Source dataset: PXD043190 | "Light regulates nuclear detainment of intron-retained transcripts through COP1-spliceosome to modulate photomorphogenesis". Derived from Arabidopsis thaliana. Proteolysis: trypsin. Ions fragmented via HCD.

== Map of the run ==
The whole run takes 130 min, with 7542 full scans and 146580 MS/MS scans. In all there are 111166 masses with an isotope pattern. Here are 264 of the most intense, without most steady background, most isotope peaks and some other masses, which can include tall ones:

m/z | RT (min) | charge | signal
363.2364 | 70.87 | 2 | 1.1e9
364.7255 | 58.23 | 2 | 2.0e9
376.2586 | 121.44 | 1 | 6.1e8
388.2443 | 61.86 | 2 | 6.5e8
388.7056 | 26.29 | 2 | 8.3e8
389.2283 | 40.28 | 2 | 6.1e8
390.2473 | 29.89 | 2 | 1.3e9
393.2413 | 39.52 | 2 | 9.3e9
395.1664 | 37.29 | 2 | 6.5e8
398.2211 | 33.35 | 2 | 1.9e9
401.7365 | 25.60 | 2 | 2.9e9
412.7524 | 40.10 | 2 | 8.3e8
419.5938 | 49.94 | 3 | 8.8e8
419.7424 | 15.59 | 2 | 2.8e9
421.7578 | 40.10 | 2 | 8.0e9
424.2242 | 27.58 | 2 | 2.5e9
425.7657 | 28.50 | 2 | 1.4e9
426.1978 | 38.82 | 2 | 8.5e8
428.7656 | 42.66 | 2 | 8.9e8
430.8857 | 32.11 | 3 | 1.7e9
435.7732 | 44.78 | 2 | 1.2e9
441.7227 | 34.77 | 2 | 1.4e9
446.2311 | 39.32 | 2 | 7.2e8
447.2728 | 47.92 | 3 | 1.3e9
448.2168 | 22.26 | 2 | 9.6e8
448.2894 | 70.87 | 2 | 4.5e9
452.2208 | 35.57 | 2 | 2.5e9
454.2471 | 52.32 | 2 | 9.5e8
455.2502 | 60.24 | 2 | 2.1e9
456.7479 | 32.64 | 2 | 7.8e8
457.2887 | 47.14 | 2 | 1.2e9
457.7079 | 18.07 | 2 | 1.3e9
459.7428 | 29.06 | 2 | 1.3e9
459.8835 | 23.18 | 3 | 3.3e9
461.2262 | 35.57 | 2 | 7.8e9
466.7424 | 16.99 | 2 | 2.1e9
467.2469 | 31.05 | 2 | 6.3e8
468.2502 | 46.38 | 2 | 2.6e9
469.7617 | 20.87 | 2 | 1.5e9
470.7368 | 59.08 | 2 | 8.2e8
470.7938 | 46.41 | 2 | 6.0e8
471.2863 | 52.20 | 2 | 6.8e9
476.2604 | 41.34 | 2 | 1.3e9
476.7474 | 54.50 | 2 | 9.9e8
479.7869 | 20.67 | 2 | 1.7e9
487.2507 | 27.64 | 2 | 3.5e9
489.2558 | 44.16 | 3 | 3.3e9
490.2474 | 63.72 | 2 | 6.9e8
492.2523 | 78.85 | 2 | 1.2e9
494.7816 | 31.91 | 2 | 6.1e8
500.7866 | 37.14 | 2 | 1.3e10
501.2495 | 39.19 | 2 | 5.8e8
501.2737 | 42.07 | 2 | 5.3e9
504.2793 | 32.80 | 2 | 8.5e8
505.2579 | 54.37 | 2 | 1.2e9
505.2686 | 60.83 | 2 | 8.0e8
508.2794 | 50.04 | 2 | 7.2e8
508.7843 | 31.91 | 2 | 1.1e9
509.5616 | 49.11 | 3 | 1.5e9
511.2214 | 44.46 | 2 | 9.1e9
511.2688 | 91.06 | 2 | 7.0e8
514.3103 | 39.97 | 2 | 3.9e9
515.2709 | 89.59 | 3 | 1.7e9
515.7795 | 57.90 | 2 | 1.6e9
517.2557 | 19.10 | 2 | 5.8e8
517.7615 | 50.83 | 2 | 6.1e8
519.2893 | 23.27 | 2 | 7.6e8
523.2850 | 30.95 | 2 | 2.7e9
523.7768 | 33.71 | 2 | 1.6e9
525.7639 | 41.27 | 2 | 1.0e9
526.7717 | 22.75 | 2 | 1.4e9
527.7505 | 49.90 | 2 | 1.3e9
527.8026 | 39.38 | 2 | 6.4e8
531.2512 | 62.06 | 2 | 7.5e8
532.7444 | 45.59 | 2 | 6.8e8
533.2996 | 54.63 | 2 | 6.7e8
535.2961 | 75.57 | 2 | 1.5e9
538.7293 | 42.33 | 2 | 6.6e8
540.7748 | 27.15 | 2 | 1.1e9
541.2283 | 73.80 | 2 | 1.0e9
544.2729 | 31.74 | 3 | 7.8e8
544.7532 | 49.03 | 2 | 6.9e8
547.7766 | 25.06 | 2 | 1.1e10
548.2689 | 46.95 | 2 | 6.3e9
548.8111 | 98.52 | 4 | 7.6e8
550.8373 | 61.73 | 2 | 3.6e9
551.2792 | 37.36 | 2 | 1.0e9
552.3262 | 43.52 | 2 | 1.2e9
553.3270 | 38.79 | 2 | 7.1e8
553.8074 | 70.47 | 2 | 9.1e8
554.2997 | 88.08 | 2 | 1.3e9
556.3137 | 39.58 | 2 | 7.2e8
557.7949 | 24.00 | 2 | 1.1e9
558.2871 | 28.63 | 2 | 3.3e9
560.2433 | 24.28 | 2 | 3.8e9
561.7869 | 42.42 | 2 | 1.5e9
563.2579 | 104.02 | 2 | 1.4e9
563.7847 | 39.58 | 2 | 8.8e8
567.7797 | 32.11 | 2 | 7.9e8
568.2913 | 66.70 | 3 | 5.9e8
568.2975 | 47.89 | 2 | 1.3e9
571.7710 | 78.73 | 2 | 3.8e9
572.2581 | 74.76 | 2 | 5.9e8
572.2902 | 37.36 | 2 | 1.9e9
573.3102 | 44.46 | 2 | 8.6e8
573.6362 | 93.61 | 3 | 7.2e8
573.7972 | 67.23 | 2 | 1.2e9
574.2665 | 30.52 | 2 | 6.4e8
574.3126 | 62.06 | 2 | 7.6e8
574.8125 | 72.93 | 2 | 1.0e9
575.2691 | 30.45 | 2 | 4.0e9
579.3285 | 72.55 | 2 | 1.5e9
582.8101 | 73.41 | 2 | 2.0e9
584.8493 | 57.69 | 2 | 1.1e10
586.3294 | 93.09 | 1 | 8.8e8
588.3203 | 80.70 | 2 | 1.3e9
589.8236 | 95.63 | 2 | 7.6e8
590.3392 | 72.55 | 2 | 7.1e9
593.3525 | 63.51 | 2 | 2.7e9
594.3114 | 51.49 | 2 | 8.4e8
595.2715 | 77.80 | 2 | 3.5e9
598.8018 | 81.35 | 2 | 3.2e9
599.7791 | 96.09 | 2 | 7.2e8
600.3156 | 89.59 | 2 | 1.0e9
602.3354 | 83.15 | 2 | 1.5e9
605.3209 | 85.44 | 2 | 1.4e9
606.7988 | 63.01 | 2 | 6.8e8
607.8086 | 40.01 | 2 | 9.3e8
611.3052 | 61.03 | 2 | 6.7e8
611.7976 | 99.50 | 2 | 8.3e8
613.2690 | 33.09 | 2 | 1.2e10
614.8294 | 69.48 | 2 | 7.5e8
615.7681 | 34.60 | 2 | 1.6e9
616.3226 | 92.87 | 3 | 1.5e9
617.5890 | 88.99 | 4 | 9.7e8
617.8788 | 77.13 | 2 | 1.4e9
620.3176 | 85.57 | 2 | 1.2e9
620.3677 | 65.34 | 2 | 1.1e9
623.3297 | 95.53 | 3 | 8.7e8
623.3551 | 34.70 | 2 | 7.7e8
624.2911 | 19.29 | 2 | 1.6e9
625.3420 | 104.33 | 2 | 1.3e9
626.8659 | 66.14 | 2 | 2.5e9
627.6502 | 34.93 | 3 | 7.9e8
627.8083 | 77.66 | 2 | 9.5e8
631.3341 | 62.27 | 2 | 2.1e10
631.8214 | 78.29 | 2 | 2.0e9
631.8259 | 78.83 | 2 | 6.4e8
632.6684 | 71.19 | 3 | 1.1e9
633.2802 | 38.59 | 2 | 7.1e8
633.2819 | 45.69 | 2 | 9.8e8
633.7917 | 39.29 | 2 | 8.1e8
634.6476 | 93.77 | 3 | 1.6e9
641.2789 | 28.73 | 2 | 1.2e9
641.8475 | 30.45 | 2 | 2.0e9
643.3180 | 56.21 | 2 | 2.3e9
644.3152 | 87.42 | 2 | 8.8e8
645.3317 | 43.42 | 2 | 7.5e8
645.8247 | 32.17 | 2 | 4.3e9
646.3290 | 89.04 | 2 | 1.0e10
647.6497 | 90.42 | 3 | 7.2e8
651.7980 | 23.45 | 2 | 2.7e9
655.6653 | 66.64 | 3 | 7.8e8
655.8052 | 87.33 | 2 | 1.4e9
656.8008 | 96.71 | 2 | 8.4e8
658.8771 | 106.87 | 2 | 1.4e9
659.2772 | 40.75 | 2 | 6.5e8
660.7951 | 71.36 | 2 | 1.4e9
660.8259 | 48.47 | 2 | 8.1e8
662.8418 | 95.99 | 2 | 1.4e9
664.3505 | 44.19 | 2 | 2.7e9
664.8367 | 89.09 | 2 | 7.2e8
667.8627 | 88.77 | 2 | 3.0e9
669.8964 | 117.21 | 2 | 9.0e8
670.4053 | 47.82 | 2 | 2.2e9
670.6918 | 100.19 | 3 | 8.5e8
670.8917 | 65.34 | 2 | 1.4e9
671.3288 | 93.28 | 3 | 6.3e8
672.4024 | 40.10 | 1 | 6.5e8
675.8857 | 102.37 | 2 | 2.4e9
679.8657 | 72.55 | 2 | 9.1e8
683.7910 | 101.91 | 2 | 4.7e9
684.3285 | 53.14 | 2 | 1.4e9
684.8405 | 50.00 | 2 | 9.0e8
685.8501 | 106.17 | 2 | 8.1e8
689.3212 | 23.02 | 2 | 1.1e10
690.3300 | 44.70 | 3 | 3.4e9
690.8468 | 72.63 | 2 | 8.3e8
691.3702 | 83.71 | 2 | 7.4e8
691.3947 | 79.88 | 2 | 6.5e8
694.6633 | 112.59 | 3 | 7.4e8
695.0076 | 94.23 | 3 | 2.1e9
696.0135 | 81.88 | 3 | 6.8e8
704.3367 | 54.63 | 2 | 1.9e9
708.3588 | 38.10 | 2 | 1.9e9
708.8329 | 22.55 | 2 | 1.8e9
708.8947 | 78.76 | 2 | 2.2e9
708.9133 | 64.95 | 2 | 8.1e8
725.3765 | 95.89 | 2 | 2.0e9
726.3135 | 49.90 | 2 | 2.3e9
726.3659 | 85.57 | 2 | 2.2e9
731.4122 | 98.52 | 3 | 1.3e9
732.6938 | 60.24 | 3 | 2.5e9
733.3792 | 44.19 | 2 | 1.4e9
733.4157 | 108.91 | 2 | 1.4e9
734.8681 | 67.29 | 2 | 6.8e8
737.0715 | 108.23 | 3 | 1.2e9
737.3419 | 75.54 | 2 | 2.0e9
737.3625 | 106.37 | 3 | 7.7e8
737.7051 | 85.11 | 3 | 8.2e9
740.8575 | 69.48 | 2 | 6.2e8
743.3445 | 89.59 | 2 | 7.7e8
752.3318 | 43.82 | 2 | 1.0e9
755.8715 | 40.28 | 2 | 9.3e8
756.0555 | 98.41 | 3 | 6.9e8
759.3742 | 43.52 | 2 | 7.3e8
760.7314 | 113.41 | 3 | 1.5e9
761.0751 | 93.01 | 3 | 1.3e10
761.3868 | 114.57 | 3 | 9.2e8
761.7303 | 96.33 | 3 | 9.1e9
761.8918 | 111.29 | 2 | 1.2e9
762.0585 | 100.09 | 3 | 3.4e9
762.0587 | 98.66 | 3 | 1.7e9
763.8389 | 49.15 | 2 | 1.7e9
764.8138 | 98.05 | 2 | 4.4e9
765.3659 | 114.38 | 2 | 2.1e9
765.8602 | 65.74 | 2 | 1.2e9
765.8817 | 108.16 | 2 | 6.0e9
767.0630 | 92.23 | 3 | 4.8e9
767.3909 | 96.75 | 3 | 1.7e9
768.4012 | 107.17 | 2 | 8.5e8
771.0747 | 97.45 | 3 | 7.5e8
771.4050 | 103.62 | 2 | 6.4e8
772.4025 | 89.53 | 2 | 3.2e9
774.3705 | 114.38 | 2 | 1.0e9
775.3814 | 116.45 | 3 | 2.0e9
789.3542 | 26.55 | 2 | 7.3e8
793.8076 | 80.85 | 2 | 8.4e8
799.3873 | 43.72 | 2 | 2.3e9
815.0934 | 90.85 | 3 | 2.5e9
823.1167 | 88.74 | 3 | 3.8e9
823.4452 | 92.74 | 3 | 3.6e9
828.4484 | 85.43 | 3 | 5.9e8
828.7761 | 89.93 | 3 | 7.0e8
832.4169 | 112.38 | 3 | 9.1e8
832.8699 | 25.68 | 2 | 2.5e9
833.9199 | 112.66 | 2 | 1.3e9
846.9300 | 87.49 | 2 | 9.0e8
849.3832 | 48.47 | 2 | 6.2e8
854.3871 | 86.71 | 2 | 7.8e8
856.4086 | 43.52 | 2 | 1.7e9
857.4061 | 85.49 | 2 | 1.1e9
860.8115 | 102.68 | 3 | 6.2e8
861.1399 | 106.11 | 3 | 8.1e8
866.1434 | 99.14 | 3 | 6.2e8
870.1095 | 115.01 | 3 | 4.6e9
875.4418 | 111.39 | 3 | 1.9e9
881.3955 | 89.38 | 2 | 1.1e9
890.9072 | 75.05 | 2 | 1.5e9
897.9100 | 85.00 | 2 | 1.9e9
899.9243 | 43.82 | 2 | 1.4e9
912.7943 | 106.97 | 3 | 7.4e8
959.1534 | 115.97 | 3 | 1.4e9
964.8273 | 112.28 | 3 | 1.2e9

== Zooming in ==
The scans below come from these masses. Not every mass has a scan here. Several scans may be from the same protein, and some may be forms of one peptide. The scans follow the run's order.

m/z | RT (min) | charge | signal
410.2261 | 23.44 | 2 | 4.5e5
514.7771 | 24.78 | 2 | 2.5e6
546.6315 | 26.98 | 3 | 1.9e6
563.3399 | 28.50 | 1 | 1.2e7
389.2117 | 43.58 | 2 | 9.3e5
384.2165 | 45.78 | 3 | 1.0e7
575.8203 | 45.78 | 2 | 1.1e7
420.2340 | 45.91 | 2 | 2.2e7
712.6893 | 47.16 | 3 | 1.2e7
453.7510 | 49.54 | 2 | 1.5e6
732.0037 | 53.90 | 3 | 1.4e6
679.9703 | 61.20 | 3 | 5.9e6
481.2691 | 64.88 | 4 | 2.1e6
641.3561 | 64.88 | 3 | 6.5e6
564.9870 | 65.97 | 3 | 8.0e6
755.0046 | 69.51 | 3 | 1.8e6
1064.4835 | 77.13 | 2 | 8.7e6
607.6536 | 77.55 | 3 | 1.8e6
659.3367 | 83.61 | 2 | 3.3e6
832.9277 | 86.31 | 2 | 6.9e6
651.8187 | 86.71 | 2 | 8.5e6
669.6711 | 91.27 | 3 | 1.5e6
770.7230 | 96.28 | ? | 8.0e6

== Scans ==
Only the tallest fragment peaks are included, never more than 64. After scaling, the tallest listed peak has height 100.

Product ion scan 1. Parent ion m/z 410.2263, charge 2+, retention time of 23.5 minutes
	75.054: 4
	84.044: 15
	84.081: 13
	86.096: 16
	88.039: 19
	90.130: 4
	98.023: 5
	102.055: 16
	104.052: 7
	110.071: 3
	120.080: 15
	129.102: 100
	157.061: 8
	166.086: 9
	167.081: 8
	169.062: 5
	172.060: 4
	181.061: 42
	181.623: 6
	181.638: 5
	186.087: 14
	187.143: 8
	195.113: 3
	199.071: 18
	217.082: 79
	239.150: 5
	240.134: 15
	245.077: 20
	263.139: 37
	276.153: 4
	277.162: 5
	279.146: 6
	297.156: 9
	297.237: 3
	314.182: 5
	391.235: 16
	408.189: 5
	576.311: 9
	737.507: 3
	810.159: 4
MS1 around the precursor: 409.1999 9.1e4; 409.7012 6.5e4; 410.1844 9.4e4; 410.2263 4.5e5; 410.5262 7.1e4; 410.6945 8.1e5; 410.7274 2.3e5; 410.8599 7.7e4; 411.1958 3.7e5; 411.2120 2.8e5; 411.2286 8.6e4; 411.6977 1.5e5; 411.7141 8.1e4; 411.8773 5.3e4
Assignment: not identified

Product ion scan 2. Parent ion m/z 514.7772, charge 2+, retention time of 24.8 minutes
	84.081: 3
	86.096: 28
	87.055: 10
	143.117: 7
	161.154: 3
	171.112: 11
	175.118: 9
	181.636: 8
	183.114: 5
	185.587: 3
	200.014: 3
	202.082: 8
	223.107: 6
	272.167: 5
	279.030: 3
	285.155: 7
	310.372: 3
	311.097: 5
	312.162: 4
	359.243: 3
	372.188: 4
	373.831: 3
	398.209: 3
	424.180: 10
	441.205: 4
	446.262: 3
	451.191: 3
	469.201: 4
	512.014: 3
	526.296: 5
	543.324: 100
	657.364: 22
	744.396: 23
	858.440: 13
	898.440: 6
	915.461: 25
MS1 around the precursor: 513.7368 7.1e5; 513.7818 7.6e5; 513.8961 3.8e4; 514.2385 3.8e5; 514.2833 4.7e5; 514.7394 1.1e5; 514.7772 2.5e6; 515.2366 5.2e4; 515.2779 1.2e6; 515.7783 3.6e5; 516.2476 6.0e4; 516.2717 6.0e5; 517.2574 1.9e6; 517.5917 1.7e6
Assignment: LGNSNPSALR - 99%
Interpreted peaks: 543.32 (y5); 86.10 (imm(L/I)); 915.46 (y9); 744.40 (y7); 657.36 (y6); 858.44 (y8); 171.11 (b2); 87.06 (imm(N)); 175.12 (y1); 202.08 (internal NS); 143.12 (a2); 285.16 (b3); 898.44 (y9-17); 272.17 (y5^2); 526.30 (y5-17); 372.19 (b4); 469.20 (b5-17); 359.24 (y3)

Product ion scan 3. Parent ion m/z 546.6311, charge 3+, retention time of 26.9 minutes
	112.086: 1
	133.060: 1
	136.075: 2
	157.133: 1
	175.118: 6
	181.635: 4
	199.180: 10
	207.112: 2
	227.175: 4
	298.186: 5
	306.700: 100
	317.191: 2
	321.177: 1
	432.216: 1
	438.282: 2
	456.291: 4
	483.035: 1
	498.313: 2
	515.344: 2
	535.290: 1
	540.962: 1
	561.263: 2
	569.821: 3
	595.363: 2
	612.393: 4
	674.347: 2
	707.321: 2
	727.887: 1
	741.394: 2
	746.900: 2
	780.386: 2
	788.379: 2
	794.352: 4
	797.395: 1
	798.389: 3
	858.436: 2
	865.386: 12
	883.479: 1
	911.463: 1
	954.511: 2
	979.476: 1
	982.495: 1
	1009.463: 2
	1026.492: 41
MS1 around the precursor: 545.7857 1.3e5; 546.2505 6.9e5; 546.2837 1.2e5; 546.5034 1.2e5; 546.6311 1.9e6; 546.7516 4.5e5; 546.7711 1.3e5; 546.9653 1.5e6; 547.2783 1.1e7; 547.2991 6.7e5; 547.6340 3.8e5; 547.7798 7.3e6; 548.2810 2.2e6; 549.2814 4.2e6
Assignment: GATNRPNSIDPALRR - 90%
Interpreted peaks: 306.70 (y5^2); 1026.49 (b10); 175.12 (y1); 298.19 (y5-17^2); 612.39 (y5); 569.82 (y10^2); 798.39 (b8); 438.28 (internal PALR); 746.90 (y13-17^2); 595.36 (y5-17); 498.31 (y4-17); 780.39 (b8-18); 1009.46 (b10-17); 515.34 (y4); 911.46 (b9); 540.96 (precursor-17^3); 112.09 (imm(R-17))

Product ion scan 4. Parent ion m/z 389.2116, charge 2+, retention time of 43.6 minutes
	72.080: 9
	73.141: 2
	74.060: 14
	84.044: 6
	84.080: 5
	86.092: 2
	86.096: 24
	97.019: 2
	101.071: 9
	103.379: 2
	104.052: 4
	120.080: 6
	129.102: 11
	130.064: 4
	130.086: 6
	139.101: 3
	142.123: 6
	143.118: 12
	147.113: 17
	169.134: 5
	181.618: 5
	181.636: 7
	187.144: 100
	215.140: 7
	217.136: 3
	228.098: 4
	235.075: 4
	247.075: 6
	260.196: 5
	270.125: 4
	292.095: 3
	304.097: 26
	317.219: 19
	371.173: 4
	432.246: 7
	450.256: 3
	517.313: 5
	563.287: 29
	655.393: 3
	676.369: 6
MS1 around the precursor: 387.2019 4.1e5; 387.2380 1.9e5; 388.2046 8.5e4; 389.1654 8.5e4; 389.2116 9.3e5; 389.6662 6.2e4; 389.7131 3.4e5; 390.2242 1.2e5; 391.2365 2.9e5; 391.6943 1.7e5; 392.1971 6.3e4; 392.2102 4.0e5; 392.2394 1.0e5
Assignment: TLMDGLK - 99%
Interpreted peaks: 187.14 (a2); 563.29 (y5); 304.10 (internal MDG); 86.10 (imm(L/I)); 317.22 (y3); 147.11 (y1); 74.06 (a1); 129.10 (y1-18); 432.25 (y4); 215.14 (b2); 130.09 (y1-17); 247.08 (internal MD); 676.37 (y6); 260.20 (y2); 84.08 (imm(K-17)); 104.05 (imm(M))

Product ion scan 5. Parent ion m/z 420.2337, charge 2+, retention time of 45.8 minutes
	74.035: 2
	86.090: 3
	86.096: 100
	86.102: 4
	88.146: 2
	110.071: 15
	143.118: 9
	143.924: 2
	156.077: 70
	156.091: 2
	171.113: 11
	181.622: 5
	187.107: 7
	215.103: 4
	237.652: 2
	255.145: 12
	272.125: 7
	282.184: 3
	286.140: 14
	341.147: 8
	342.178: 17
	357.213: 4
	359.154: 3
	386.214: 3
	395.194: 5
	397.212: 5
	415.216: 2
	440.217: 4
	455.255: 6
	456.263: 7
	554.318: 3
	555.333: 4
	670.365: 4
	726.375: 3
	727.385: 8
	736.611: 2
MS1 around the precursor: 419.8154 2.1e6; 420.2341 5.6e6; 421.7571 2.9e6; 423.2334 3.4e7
Assignment: LGDVISVH - 99%
Interpreted peaks: 86.10 (imm(L/I)); 156.08 (y1); 342.18 (y3); 110.07 (imm(H)); 286.14 (b3); 255.15 (y2); 171.11 (b2); 143.12 (a2); 187.11 (internal SV); 272.13 (internal GDV); 455.26 (y4); 215.10 (internal DV); 726.38 (y7); 415.22 (internal DVIS)

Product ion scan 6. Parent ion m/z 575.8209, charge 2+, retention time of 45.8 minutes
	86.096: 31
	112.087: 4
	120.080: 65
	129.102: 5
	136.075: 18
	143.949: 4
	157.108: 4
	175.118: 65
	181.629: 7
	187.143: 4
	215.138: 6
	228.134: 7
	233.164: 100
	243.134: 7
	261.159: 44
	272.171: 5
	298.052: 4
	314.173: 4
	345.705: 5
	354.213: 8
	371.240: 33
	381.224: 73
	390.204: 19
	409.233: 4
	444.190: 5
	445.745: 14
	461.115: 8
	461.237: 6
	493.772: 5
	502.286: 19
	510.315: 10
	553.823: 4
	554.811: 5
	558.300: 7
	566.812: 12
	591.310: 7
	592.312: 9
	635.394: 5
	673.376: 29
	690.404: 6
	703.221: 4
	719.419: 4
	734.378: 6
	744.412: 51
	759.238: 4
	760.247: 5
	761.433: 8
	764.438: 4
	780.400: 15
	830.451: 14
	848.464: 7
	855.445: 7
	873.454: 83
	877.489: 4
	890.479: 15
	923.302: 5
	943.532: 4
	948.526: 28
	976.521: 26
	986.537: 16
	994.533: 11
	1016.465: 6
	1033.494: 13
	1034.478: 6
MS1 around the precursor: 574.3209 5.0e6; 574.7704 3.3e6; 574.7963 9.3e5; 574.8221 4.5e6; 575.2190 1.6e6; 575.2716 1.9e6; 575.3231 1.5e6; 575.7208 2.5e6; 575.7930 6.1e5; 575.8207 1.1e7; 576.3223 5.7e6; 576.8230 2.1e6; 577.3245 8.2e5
Assignment: FLEAYRPVR - 99%
Interpreted peaks: 233.16 (a2); 873.45 (y7-17); 381.22 (y6^2); 175.12 (y1); 120.08 (imm(F)); 744.41 (y6-17); 261.16 (b2); 371.24 (y3); 86.10 (imm(L/I)); 673.38 (y5-17); 948.53 (a8); 976.52 (b8); 390.20 (b3); 502.29 (y8^2); 136.08 (imm(Y)); 986.54 (y8-17); 780.40 (b6); 890.48 (y7); 445.75 (y7^2); 566.81 (precursor-18^2); 510.32 (y4-17); 761.43 (y6); 354.21 (y3-17); 243.13 (internal LE); 215.14 (internal LE-28); 690.40 (y5); 461.24 (b4); 493.77 (y8-17^2); 345.71 (y5^2); 314.17 (internal LEA); 157.11 (y1-18); 112.09 (imm(R-17))

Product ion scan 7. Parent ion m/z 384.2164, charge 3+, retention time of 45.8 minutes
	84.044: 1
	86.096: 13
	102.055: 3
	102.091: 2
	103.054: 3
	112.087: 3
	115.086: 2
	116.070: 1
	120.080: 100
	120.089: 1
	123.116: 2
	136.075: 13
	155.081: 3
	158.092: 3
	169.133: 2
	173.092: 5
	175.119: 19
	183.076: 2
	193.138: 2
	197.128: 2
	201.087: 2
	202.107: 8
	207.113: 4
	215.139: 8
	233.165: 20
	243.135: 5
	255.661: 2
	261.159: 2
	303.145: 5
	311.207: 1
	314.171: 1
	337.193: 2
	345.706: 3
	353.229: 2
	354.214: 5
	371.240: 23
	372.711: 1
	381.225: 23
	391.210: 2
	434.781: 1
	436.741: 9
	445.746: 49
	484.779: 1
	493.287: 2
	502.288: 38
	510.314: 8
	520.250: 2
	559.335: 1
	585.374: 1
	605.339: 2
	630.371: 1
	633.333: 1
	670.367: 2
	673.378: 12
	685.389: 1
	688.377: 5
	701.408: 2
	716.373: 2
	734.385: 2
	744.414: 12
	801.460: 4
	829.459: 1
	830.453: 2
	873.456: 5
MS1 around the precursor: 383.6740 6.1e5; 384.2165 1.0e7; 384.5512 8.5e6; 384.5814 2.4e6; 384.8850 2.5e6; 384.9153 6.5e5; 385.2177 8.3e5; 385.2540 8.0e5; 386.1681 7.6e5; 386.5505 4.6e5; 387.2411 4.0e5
Same neutral mass as scan 6, in a different charge state and at about the same time. The peaks in common include that scan's b2, y1, y3, y5^2, y6^2, y7^2 and y8^2.
Assignment: FLEAYRPVR - 99%
Interpreted peaks: 120.08 (imm(F)); 445.75 (y7^2); 502.29 (y8^2); 371.24 (y3); 381.23 (y6^2); 233.17 (a2); 175.12 (y1); 136.08 (imm(Y)); 86.10 (imm(L/I)); 673.38 (y5-17); 744.41 (y6-17); 436.74 (y7-18^2); 510.31 (y4-17); 215.14 (internal LE-28); 173.09 (internal EA-28); 873.46 (y7-17); 354.21 (y3-17); 243.14 (internal LE); 345.71 (y5^2); 102.06 (imm(E)); 158.09 (y1-17); 112.09 (imm(R-17)); 520.25 (internal EAYR); 337.19 (y5-17^2); 169.13 (internal PV-28); 201.09 (internal EA); 353.23 (y3-18); 493.29 (y8-18^2); 183.08 (internal EA-18); 197.13 (internal PV); 391.21 (internal AYR); 261.16 (b2); 255.66 (y4-17^2); 372.71 (y6-17^2); 84.04 (imm(E-18)); 314.17 (internal LEA)

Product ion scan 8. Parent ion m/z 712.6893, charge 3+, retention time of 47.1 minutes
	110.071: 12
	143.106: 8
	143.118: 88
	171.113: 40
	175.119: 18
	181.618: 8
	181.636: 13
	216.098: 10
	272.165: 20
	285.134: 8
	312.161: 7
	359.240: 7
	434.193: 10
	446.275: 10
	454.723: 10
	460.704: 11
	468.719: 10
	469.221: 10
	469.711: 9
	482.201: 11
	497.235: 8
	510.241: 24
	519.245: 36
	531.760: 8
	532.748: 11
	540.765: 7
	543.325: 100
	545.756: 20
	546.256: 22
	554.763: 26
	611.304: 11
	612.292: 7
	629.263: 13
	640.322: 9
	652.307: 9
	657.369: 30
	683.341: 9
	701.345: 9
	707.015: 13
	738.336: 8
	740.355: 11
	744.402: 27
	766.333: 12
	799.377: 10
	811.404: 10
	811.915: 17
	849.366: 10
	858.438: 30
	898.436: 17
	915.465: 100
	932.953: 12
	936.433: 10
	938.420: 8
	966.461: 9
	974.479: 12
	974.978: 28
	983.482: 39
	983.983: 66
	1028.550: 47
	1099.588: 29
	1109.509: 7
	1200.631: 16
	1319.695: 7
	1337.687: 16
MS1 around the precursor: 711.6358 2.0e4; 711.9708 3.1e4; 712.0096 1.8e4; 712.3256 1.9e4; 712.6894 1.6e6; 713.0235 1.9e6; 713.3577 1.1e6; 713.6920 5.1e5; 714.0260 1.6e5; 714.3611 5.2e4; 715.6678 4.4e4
Compared with scan 2, this peptide measures about 1107.51 Da heavier. Recurring here: scan 2's y1, y3, y5, y6, y7, y8 and y9.
Assignment: AVTNEHFHTALGNSNPSALR - 99%
Interpreted peaks: 543.33 (y5); 915.47 (y9); 143.12 (a2); 983.98 (y18^2 13C); 1028.55 (y10); 171.11 (b2); 983.48 (y18^2); 519.25 (b9^2); 657.37 (y6); 858.44 (y8); 1099.59 (y11); 974.98 (y18-17^2); 744.40 (y7); 554.76 (b10^2); 510.24 (b9-18^2); 546.26 (b10-17^2); 545.76 (b10-18^2); 272.17 (b3); 175.12 (y1); 898.44 (y9-17); 1200.63 (y12); 1337.69 (y13); 707.02 (precursor-17^3); 974.48 (y18-18^2); 932.95 (y17^2); 110.07 (imm(H)); 611.30 (b11^2); 482.20 (internal TNEH); 740.36 (b14^2); 936.43 (b8); 216.10 (internal TN); 446.28 (y4); 799.38 (b7); 469.22 (b8^2 13C); 468.72 (b8^2); 811.40 (y15^2); 652.31 (b6); 285.13 (internal HF); 497.24 (b5-18); 359.24 (y3); 1319.70 (y13-18)

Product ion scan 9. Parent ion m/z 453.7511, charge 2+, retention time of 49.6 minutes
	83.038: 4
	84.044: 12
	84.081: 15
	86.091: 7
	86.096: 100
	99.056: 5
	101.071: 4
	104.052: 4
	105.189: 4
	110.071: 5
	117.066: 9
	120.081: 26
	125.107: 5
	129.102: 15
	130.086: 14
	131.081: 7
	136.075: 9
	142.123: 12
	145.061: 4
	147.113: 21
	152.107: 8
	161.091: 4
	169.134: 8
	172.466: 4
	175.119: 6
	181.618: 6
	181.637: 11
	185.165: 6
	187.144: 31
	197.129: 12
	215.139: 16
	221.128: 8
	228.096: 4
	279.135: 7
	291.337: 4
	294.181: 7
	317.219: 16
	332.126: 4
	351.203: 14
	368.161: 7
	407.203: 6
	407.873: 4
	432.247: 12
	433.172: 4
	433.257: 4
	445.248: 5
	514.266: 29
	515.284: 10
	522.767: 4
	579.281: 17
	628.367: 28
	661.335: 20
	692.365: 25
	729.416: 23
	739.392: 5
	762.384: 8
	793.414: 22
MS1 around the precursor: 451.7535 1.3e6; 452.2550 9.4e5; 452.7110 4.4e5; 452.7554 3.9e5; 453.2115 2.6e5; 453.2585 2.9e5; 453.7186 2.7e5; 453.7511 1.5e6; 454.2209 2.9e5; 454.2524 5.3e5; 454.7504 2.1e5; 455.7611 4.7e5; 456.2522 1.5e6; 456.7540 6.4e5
Compared with scan 4, the neutral mass is about 129.08 Da heavier. The peaks in common include that scan's y1, y3 and y4. Shifted by that mass: scan 4's y5 to 692.37 (y6 here).
Assignment: LTLM(ox)DGLK - 99%
Interpreted peaks: 86.10 (imm(L/I)); 187.14 (a2); 628.37 (y6-64); 692.37 (y6); 729.42 (y7-64); 793.41 (y7); 147.11 (y1); 579.28 (y5); 317.22 (y3); 215.14 (b2); 129.10 (y1-18); 84.08 (imm(K-17)); 130.09 (y1-17); 197.13 (b2-18); 432.25 (y4); 515.28 (y5-64); 104.05 (imm(M))

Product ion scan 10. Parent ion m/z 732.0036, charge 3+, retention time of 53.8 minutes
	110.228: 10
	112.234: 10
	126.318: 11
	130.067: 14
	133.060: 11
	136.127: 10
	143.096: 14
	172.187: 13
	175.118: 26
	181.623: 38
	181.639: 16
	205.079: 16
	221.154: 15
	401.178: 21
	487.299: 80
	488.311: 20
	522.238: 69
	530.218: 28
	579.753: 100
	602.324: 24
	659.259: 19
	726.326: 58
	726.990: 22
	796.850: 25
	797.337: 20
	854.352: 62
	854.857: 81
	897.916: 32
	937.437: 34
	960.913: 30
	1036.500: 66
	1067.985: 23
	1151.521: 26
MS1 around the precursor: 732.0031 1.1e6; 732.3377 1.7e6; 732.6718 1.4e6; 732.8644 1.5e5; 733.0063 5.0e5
Assignment: REDEERLDDVGYDDVGGVR - 99%
Interpreted peaks: 579.75 (b9^2); 854.86 (b14^2 13C); 487.30 (y5); 522.24 (b8^2); 1036.50 (y10); 854.35 (b14^2); 726.33 (precursor-17^3); 937.44 (y9); 960.91 (b17^2); 530.22 (b4); 1151.52 (y11); 175.12 (y1); 796.85 (b13^2); 602.32 (y6); 401.18 (b3); 659.26 (b5)

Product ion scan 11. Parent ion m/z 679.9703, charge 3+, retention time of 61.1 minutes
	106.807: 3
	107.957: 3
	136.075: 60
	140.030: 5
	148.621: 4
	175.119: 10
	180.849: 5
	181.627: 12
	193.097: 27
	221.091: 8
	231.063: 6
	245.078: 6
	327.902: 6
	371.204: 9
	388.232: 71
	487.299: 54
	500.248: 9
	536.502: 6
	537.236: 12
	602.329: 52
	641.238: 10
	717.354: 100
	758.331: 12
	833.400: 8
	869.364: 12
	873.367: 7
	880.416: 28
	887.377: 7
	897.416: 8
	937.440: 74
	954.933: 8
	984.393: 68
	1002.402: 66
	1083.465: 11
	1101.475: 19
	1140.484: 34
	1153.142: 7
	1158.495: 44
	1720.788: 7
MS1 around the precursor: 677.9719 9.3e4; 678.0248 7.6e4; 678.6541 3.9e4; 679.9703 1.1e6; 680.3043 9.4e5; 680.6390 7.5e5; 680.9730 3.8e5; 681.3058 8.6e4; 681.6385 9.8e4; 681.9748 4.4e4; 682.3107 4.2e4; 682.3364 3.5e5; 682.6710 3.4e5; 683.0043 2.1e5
Compared with scan 10, this peptide measures about 156.10 Da lighter. Shared peaks include scan 10's y1, y5, y6 and y9. Moved by the same mass: scan 10's b3 to 245.08 (b2 here), y10 to 880.42 (y8 here).
Assignment: EDEERLDDVGYDDVGGVR - 99%
Interpreted peaks: 717.35 (y7); 937.44 (y9); 388.23 (y4); 984.39 (b8-18); 1002.40 (b8); 136.08 (imm(Y)); 487.30 (y5); 602.33 (y6); 1158.50 (b10); 1140.48 (b10-18); 880.42 (y8); 193.10 (internal GY-28); 1101.48 (b9); 869.36 (b7-18); 1083.47 (b9-18); 175.12 (y1); 371.20 (y4-17); 500.25 (internal RLDD); 897.42 (y16^2); 221.09 (internal GY); 954.93 (y17^2); 887.38 (b7); 245.08 (b2); 231.06 (internal DD)

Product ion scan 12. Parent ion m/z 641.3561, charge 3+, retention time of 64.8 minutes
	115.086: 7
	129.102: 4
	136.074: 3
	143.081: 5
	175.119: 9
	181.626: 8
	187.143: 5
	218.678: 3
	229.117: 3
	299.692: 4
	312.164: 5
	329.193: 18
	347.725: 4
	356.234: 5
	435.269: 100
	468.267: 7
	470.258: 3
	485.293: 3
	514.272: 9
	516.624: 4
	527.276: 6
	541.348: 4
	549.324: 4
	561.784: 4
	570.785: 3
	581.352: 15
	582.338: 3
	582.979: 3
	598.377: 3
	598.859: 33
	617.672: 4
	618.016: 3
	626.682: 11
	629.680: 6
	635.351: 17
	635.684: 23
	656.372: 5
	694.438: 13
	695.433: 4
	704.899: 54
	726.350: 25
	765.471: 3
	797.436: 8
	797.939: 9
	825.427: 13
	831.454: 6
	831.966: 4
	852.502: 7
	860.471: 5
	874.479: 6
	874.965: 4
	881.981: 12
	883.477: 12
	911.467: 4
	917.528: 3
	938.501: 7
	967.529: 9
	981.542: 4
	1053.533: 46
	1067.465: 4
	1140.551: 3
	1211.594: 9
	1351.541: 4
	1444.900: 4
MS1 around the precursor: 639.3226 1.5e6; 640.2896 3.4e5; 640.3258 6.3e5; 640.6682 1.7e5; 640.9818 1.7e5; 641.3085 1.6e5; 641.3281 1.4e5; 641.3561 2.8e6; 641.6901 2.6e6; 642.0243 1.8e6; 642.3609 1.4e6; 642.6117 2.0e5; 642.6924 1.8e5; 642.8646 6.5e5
Assignment: GATNRPDIIDSALLRPGR - 99%
Interpreted peaks: 435.27 (y8^2); 1053.53 (b10); 635.68 (precursor-17^3); 329.19 (y3); 635.35 (precursor-18^3); 581.35 (y5-17); 694.44 (y6-17); 825.43 (b8); 1211.59 (b12); 797.94 (b15^2 13C); 967.53 (y9-17); 175.12 (y1); 797.44 (b15^2); 852.50 (y8-17); 938.50 (b9); 468.27 (y4-17); 874.48 (b17^2); 312.16 (y3-17); 356.23 (y6^2); 549.32 (y10^2); 561.78 (b11-18^2); 347.73 (y6-17^2); 299.69 (y5^2); 598.38 (y5); 485.29 (y4); 570.79 (b11^2); 765.47 (y7-17); 229.12 (internal DI)

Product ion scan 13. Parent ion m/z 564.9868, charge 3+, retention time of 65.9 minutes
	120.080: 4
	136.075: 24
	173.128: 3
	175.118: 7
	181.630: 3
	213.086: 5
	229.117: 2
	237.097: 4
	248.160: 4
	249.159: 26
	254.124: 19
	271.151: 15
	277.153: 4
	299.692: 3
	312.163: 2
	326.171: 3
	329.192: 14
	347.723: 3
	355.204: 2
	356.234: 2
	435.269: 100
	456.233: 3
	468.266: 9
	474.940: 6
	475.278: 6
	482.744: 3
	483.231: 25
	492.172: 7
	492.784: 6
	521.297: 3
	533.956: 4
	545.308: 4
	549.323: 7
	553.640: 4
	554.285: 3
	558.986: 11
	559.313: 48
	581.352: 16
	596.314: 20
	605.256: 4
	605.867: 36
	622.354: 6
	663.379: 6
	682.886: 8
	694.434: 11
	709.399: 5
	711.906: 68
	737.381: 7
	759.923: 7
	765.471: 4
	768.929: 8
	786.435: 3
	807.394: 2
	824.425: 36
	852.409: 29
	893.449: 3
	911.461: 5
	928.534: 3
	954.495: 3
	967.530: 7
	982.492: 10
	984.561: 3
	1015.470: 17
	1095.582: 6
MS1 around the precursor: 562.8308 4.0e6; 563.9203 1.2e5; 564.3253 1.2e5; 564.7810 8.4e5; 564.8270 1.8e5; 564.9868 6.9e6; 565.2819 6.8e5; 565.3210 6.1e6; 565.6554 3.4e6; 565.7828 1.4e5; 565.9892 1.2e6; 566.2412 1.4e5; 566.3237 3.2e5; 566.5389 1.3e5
Against scan 12, the neutral mass is about 229.11 Da lighter. Shared peaks include scan 12's y1, y3, y5^2, y6^2, y8^2 and y10^2. Moved by the same mass, divided by the ion's charge: scan 12's b8 to 596.31 (b5 here), b9 to 709.40 (b6 here), b10 to 824.43 (b7 here), b11^2 to 456.23 (b8^2 here), b12 to 982.49 (b9 here).
Assignment: NRPDIIDSALLRPGR - 99%
Interpreted peaks: 435.27 (y8^2); 711.91 (y13^2); 559.31 (precursor-17^3); 824.43 (b7); 605.87 (y11^2); 483.23 (b4); 596.31 (b5); 254.12 (b2-17); 581.35 (y5-17); 271.15 (b2); 329.19 (y3); 694.43 (y6-17); 558.99 (precursor-18^3); 982.49 (b9); 468.27 (y4-17); 682.89 (b12^2); 549.32 (y10^2); 759.92 (b14^2); 175.12 (y1); 967.53 (y9-17); 663.38 (y12^2); 475.28 (y13^3 13C); 474.94 (y13^3); 1095.58 (b10); 492.78 (y9^2); 213.09 (internal PD); 709.40 (b6); 911.46 (b8); 765.47 (y7-17); 893.45 (b8-18); 326.17 (internal PDI); 456.23 (b8^2); 482.74 (b9-18^2); 954.50 (a9); 554.29 (internal PDIID); 984.56 (y9); 347.72 (y6-17^2); 299.69 (y5^2); 356.23 (y6^2); 312.16 (y3-17); 355.20 (b6^2); 229.12 (internal DI); 807.39 (b7-17)

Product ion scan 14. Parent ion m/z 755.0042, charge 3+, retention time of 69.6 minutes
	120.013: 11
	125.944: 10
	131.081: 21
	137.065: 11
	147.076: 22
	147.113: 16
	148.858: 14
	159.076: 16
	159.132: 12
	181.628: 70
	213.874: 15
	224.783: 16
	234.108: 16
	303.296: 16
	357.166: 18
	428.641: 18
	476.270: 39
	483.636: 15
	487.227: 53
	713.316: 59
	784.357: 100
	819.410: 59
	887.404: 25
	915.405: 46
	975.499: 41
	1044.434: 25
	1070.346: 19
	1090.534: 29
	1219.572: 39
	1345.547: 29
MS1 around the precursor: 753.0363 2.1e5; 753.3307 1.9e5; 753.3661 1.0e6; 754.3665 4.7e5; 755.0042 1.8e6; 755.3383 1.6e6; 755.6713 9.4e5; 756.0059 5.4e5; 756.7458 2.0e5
Assignment: RSENPEAMEEDGVDEVSEIK - 99%
Interpreted peaks: 784.36 (b7); 713.32 (b6); 819.41 (y7); 487.23 (b4); 915.41 (b8); 975.50 (y9); 1219.57 (y11); 476.27 (y4); 1345.55 (b12); 1090.53 (y10); 887.40 (a8); 1044.43 (b9); 357.17 (b6^2); 147.11 (y1)

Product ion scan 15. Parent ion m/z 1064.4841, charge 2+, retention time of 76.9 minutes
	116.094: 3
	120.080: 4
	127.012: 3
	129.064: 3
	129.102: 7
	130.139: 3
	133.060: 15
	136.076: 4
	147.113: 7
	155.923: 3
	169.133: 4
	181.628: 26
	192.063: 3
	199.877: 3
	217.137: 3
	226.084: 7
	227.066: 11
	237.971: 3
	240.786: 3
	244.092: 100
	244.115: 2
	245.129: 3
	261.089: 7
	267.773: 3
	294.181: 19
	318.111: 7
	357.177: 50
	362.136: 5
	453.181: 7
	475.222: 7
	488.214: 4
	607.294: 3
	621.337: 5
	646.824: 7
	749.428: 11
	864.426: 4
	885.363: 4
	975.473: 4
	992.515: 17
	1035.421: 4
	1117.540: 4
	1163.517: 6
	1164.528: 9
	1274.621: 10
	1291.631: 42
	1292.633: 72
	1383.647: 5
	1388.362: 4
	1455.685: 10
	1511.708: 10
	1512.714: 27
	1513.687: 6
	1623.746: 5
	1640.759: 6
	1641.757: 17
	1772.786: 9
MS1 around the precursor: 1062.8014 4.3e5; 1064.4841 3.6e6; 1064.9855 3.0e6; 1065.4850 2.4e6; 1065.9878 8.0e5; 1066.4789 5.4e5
Assignment: no peptide assigned

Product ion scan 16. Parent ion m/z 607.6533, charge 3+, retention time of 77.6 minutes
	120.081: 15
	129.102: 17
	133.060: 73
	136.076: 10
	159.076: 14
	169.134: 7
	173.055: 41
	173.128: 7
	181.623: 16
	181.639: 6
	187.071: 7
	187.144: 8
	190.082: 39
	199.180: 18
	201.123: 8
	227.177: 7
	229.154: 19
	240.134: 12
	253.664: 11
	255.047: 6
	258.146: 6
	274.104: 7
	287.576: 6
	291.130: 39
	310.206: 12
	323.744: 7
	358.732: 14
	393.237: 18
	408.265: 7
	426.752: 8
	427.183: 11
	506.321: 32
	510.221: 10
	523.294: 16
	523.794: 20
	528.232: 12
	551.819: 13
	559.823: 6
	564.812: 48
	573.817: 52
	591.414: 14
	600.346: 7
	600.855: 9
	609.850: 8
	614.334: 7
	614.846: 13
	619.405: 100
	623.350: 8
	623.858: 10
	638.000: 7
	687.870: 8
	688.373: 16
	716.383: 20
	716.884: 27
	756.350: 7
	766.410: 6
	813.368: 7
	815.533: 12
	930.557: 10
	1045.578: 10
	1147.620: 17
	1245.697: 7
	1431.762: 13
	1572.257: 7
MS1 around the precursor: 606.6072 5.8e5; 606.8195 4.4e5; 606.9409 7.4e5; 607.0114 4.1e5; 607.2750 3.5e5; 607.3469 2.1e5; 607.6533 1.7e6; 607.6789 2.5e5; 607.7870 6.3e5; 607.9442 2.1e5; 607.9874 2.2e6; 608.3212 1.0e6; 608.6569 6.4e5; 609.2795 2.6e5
Assignment: RVHILPVDDTVEGVTGN - 99%
Interpreted peaks: 619.41 (b5); 133.06 (y1); 573.82 (b10^2); 564.81 (b10-18^2); 173.06 (y2-17); 291.13 (y3); 190.08 (y2); 506.32 (b4); 716.88 (b13^2 13C); 716.38 (b13^2); 523.79 (b9^2 13C); 199.18 (internal IL-28); 393.24 (b3); 523.29 (b9^2); 120.08 (b2-17^2); 358.73 (b6^2); 159.08 (internal TG); 1431.76 (b13); 528.23 (internal PVDDT); 815.53 (b7); 240.13 (internal GVT-18); 310.21 (b5^2); 253.66 (b4^2); 427.18 (internal PVDD); 1045.58 (b9); 930.56 (b8); 623.86 (b11^2 13C); 687.87 (b12^2); 623.35 (b11^2); 201.12 (internal TV); 408.27 (b7^2); 227.18 (internal IL); 173.13 (internal TV-28); 1245.70 (b11); 187.07 (internal EG); 274.10 (y3-17); 258.15 (internal GVT)

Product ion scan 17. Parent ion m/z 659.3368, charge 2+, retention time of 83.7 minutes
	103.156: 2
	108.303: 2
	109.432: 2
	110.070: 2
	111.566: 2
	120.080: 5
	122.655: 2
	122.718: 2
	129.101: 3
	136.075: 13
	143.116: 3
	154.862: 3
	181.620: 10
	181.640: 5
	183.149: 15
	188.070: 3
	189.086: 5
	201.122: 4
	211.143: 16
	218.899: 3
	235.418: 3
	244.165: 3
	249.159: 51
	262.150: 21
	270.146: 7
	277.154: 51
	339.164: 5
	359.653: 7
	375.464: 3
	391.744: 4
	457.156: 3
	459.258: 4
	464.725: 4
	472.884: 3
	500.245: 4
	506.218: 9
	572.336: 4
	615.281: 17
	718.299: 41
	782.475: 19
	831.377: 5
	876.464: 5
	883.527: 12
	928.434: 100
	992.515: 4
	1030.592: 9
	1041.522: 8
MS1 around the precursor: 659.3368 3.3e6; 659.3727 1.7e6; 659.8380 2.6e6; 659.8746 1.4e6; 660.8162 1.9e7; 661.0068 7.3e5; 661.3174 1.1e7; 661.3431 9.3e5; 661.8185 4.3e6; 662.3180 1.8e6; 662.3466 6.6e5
Assignment: IYIPLPDEDSR - 99%
Interpreted peaks: 928.43 (y8); 277.15 (b2); 249.16 (a2); 718.30 (y6); 262.15 (y2); 211.14 (internal IP); 183.15 (internal IP-28); 136.08 (imm(Y)); 506.22 (y4); 1041.52 (y9); 359.65 (y6^2); 831.38 (y7); 464.73 (y8^2); 457.16 (internal PDED)

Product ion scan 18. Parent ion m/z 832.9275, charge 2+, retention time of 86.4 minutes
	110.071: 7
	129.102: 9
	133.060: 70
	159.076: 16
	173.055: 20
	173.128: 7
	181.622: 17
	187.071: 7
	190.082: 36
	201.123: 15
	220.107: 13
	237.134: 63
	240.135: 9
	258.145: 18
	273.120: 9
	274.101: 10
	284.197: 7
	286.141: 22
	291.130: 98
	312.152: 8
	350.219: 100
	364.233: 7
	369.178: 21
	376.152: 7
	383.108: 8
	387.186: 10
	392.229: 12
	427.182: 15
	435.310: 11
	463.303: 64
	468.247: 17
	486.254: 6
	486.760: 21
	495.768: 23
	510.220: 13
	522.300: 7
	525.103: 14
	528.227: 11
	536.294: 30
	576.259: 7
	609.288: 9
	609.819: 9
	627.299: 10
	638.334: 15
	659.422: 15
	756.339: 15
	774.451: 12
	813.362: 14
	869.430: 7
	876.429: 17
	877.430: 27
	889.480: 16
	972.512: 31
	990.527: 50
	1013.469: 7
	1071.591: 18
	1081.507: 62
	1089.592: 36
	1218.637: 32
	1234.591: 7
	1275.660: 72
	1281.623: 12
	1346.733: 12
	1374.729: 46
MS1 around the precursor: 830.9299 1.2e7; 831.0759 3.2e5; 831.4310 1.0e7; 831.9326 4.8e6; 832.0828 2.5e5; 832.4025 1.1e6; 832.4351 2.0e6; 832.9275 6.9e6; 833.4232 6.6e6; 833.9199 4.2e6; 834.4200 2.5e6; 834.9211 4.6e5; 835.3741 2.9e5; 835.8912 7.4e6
Relative to scan 16, the neutral mass is about 156.10 Da lighter. The peaks in common include that scan's y1, y2 and y3. Moved by the same mass: scan 16's b3 to 237.13 (b2 here), b4 to 350.22 (b3 here), b5 to 463.30 (b4 here), b7 to 659.42 (b6 here), b8 to 774.45 (b7 here).
Assignment: VHILPVDDTVEGVTGN - 99%
Interpreted peaks: 350.22 (b3); 291.13 (y3); 1275.66 (b12); 133.06 (y1); 463.30 (b4); 237.13 (b2); 990.53 (b9); 1374.73 (b13); 190.08 (y2); 1089.59 (b10); 1218.64 (b11); 972.51 (b9-18); 536.29 (b10-18^2); 495.77 (b9^2); 286.14 (internal VEG); 486.76 (b9-18^2); 173.06 (y2-17); 1071.59 (b10-18); 258.15 (internal GVT); 159.08 (internal TG); 889.48 (b8); 427.18 (internal PVDD); 201.12 (internal TV); 659.42 (b6); 638.33 (b12^2); 774.45 (b7); 1346.73 (a13); 528.23 (internal PVDDT); 435.31 (a4); 387.19 (internal TVEG); 627.30 (internal PVDDTV); 274.10 (y3-17); 240.14 (internal GVT-18); 609.82 (b11^2); 273.12 (y3-18); 187.07 (internal EG); 173.13 (internal TV-28); 364.23 (internal HIL); 576.26 (y6); 110.07 (imm(H))

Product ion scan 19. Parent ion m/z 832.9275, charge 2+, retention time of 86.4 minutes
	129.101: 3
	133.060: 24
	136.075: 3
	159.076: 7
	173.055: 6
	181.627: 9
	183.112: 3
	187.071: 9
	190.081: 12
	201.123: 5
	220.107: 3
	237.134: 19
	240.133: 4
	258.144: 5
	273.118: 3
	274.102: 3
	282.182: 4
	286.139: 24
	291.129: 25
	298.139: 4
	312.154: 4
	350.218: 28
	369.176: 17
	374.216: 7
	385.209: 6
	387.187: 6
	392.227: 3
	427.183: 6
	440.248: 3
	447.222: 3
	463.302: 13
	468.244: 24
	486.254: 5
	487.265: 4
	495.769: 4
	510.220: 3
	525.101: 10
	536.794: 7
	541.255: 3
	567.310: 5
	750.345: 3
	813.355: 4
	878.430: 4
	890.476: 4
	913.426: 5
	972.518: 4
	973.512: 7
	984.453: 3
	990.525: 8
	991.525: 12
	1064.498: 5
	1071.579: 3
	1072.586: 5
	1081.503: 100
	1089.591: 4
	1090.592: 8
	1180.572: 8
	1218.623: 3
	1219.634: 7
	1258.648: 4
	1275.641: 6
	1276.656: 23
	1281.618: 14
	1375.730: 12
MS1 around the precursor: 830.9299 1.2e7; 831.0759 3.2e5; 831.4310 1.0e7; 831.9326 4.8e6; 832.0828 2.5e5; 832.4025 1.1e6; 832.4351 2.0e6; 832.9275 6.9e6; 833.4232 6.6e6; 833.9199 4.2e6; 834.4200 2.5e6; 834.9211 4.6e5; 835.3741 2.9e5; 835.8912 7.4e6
The same precursor as scan 18 and at about the same time. The peaks in common include that scan's b9, b9^2, b10, b11, b12, y1, y2 and y3.
Assignment: VHILPVDDTVEGVTGN - 99%
Interpreted peaks: 350.22 (b3); 291.13 (y3); 286.14 (internal VEG); 133.06 (y1); 237.13 (b2); 463.30 (b4); 190.08 (y2); 990.53 (b9); 427.18 (internal PVDD); 385.21 (internal VEGV); 173.06 (y2-17); 387.19 (internal TVEG); 1275.64 (b12); 258.14 (internal GVT); 312.15 (internal PVD); 495.77 (b9^2); 972.52 (b9-18); 1089.59 (b10); 240.13 (internal GVT-18); 274.10 (y3-17); 1218.62 (b11); 1071.58 (b10-18); 447.22 (y5); 273.12 (y3-18)

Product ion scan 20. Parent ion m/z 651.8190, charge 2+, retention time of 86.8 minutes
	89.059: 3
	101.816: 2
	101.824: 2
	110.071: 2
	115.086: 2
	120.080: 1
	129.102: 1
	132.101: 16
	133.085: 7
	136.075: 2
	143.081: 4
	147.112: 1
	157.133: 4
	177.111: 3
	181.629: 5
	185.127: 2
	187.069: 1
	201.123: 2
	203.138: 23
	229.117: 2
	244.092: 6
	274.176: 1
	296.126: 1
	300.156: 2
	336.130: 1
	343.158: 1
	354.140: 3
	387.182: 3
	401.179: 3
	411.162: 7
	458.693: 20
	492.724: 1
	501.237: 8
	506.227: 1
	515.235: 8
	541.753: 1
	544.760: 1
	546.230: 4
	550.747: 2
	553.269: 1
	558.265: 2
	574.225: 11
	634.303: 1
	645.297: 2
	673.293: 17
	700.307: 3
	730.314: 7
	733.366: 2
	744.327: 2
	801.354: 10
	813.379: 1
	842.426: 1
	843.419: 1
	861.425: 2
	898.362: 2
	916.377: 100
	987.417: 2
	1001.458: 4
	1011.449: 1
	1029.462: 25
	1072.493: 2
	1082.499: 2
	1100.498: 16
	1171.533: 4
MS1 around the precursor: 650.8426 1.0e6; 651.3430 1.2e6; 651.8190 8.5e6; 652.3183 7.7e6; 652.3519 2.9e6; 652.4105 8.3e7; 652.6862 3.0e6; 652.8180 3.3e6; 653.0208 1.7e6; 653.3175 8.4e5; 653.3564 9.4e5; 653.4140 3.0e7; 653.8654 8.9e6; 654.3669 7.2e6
Assignment: DTHGYVGADLAAL - 99%
Interpreted peaks: 916.38 (b9); 1029.46 (b10); 203.14 (y2); 458.69 (b9^2); 673.29 (b6); 1100.50 (b11); 132.10 (y1); 574.23 (b5); 801.35 (b8); 515.24 (b10^2); 730.31 (b7); 411.16 (b4); 244.09 (internal GAD); 143.08 (internal AA); 546.23 (a5); 1171.53 (b12); 354.14 (b3); 401.18 (b8^2); 229.12 (internal DL); 110.07 (imm(H)); 185.13 (y2-18); 898.36 (b9-18); 115.09 (internal AA-28); 136.08 (imm(Y)); 645.30 (a6); 201.12 (internal DL-28); 300.16 (internal ADL); 187.07 (internal AD); 274.18 (y3); 336.13 (b3-18); 506.23 (b10-18^2); 343.16 (internal VGAD); 541.75 (b11-18^2); 1011.45 (b10-18)

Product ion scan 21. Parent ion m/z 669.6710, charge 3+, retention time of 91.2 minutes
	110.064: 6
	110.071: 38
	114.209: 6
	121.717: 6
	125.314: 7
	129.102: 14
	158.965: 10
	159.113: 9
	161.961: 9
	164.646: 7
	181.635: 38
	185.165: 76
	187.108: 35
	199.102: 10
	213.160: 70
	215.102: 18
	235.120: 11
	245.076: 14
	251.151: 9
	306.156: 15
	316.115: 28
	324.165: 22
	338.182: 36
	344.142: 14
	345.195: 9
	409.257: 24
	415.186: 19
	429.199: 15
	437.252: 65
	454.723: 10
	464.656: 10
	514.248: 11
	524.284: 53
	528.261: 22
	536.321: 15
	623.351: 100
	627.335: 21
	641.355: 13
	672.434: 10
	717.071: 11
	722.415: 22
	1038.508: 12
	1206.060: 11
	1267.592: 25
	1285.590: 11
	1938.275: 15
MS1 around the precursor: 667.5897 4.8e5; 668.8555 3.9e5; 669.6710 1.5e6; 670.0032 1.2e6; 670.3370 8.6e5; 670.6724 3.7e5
Assignment: LVVDEAINDDNSVVSLHPA - 99%
Interpreted peaks: 623.35 (y6); 185.17 (a2); 213.16 (b2); 437.25 (y4); 524.28 (y5); 110.07 (imm(H)); 338.18 (internal SLH); 187.11 (y2); 316.12 (internal DEA); 1267.59 (y12); 324.17 (y3); 722.42 (y7); 627.34 (b6); 215.10 (internal VD); 429.20 (internal DEAI); 306.16 (y3-18); 245.08 (internal DE); 235.12 (internal HP); 1285.59 (b12); 251.15 (internal LH)

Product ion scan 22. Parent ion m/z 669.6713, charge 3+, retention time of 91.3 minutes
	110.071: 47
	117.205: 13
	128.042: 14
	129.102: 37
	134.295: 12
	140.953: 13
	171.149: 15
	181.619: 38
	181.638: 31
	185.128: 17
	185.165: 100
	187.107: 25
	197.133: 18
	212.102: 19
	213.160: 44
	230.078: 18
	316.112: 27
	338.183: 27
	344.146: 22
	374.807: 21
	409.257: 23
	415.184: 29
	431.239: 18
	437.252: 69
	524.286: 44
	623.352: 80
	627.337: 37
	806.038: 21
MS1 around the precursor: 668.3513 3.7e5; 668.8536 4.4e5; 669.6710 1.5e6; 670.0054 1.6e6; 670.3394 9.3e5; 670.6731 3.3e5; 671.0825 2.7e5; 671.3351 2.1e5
The same precursor as scan 21 and at about the same time. Shared peaks include that scan's b2, b6, y2, y4, y5 and y6.
Assignment: LVVDEAINDDNSVVSLHPA - 90%
Interpreted peaks: 185.17 (a2); 623.35 (y6); 437.25 (y4); 110.07 (imm(H)); 213.16 (b2); 524.29 (y5); 627.34 (b6); 415.18 (internal VDEA); 338.18 (internal SLH); 316.11 (internal DEA); 187.11 (y2); 344.15 (internal VDE); 230.08 (internal ND); 185.13 (internal AI)

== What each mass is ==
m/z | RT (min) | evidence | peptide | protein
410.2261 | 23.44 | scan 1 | unassigned | -
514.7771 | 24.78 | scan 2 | LGNSNPSALR | CDC48A (or a close relative)
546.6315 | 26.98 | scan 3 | GATNRPNSIDPALRR | CDC48A (or a close relative)
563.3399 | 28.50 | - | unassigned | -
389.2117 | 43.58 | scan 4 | TLMDGLK | CDC48A (or a close relative)
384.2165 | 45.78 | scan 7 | FLEAYRPVR | CDC48A (or a close relative)
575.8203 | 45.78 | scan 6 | FLEAYRPVR | CDC48A (or a close relative)
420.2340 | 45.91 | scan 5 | LGDVISVH | CDC48A (or a close relative)
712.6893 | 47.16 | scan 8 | AVTNEHFHTALGNSNPSALR | CDC48A
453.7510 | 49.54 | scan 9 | LTLM(ox)DGLK | CDC48A (or a close relative)
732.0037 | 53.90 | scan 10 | REDEERLDDVGYDDVGGVR | CDC48A
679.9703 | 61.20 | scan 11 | EDEERLDDVGYDDVGGVR | CDC48A
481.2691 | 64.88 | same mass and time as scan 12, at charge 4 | GATNRPDIIDSALLRPGR | CDC48A (or a close relative)
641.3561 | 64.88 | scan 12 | GATNRPDIIDSALLRPGR | CDC48A (or a close relative)
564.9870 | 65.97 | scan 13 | NRPDIIDSALLRPGR | CDC48A (or a close relative)
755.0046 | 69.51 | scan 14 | RSENPEAMEEDGVDEVSEIK | CDC48A
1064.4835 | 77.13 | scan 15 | unassigned | -
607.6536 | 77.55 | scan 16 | RVHILPVDDTVEGVTGN | CDC48A (or a close relative)
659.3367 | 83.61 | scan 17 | IYIPLPDEDSR | CDC48A (or a close relative)
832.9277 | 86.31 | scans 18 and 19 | VHILPVDDTVEGVTGN | CDC48A (or a close relative)
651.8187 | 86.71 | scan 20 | DTHGYVGADLAAL | CDC48A (or a close relative)
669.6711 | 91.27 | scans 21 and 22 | LVVDEAINDDNSVVSLHPA | CDC48A
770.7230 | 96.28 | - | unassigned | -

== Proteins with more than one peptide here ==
- Scans 2, 3, 4, 5, 6, 7, 8, 9, 10, 11, 12, 13, 14, 16, 17, 18, 19, 20, 21 and 22: 17 peptides of Cell division control protein 48 homolog A (CDC48A, P54609). These scans cover residues 30-48, 100-107, 117-133, 143-151, 195-213, 332-339, 348-362, 405-417, 449-468, 625-642, 647-657 and 717-736 of its 809 residues. 12 of the peptides could also come from a close relative.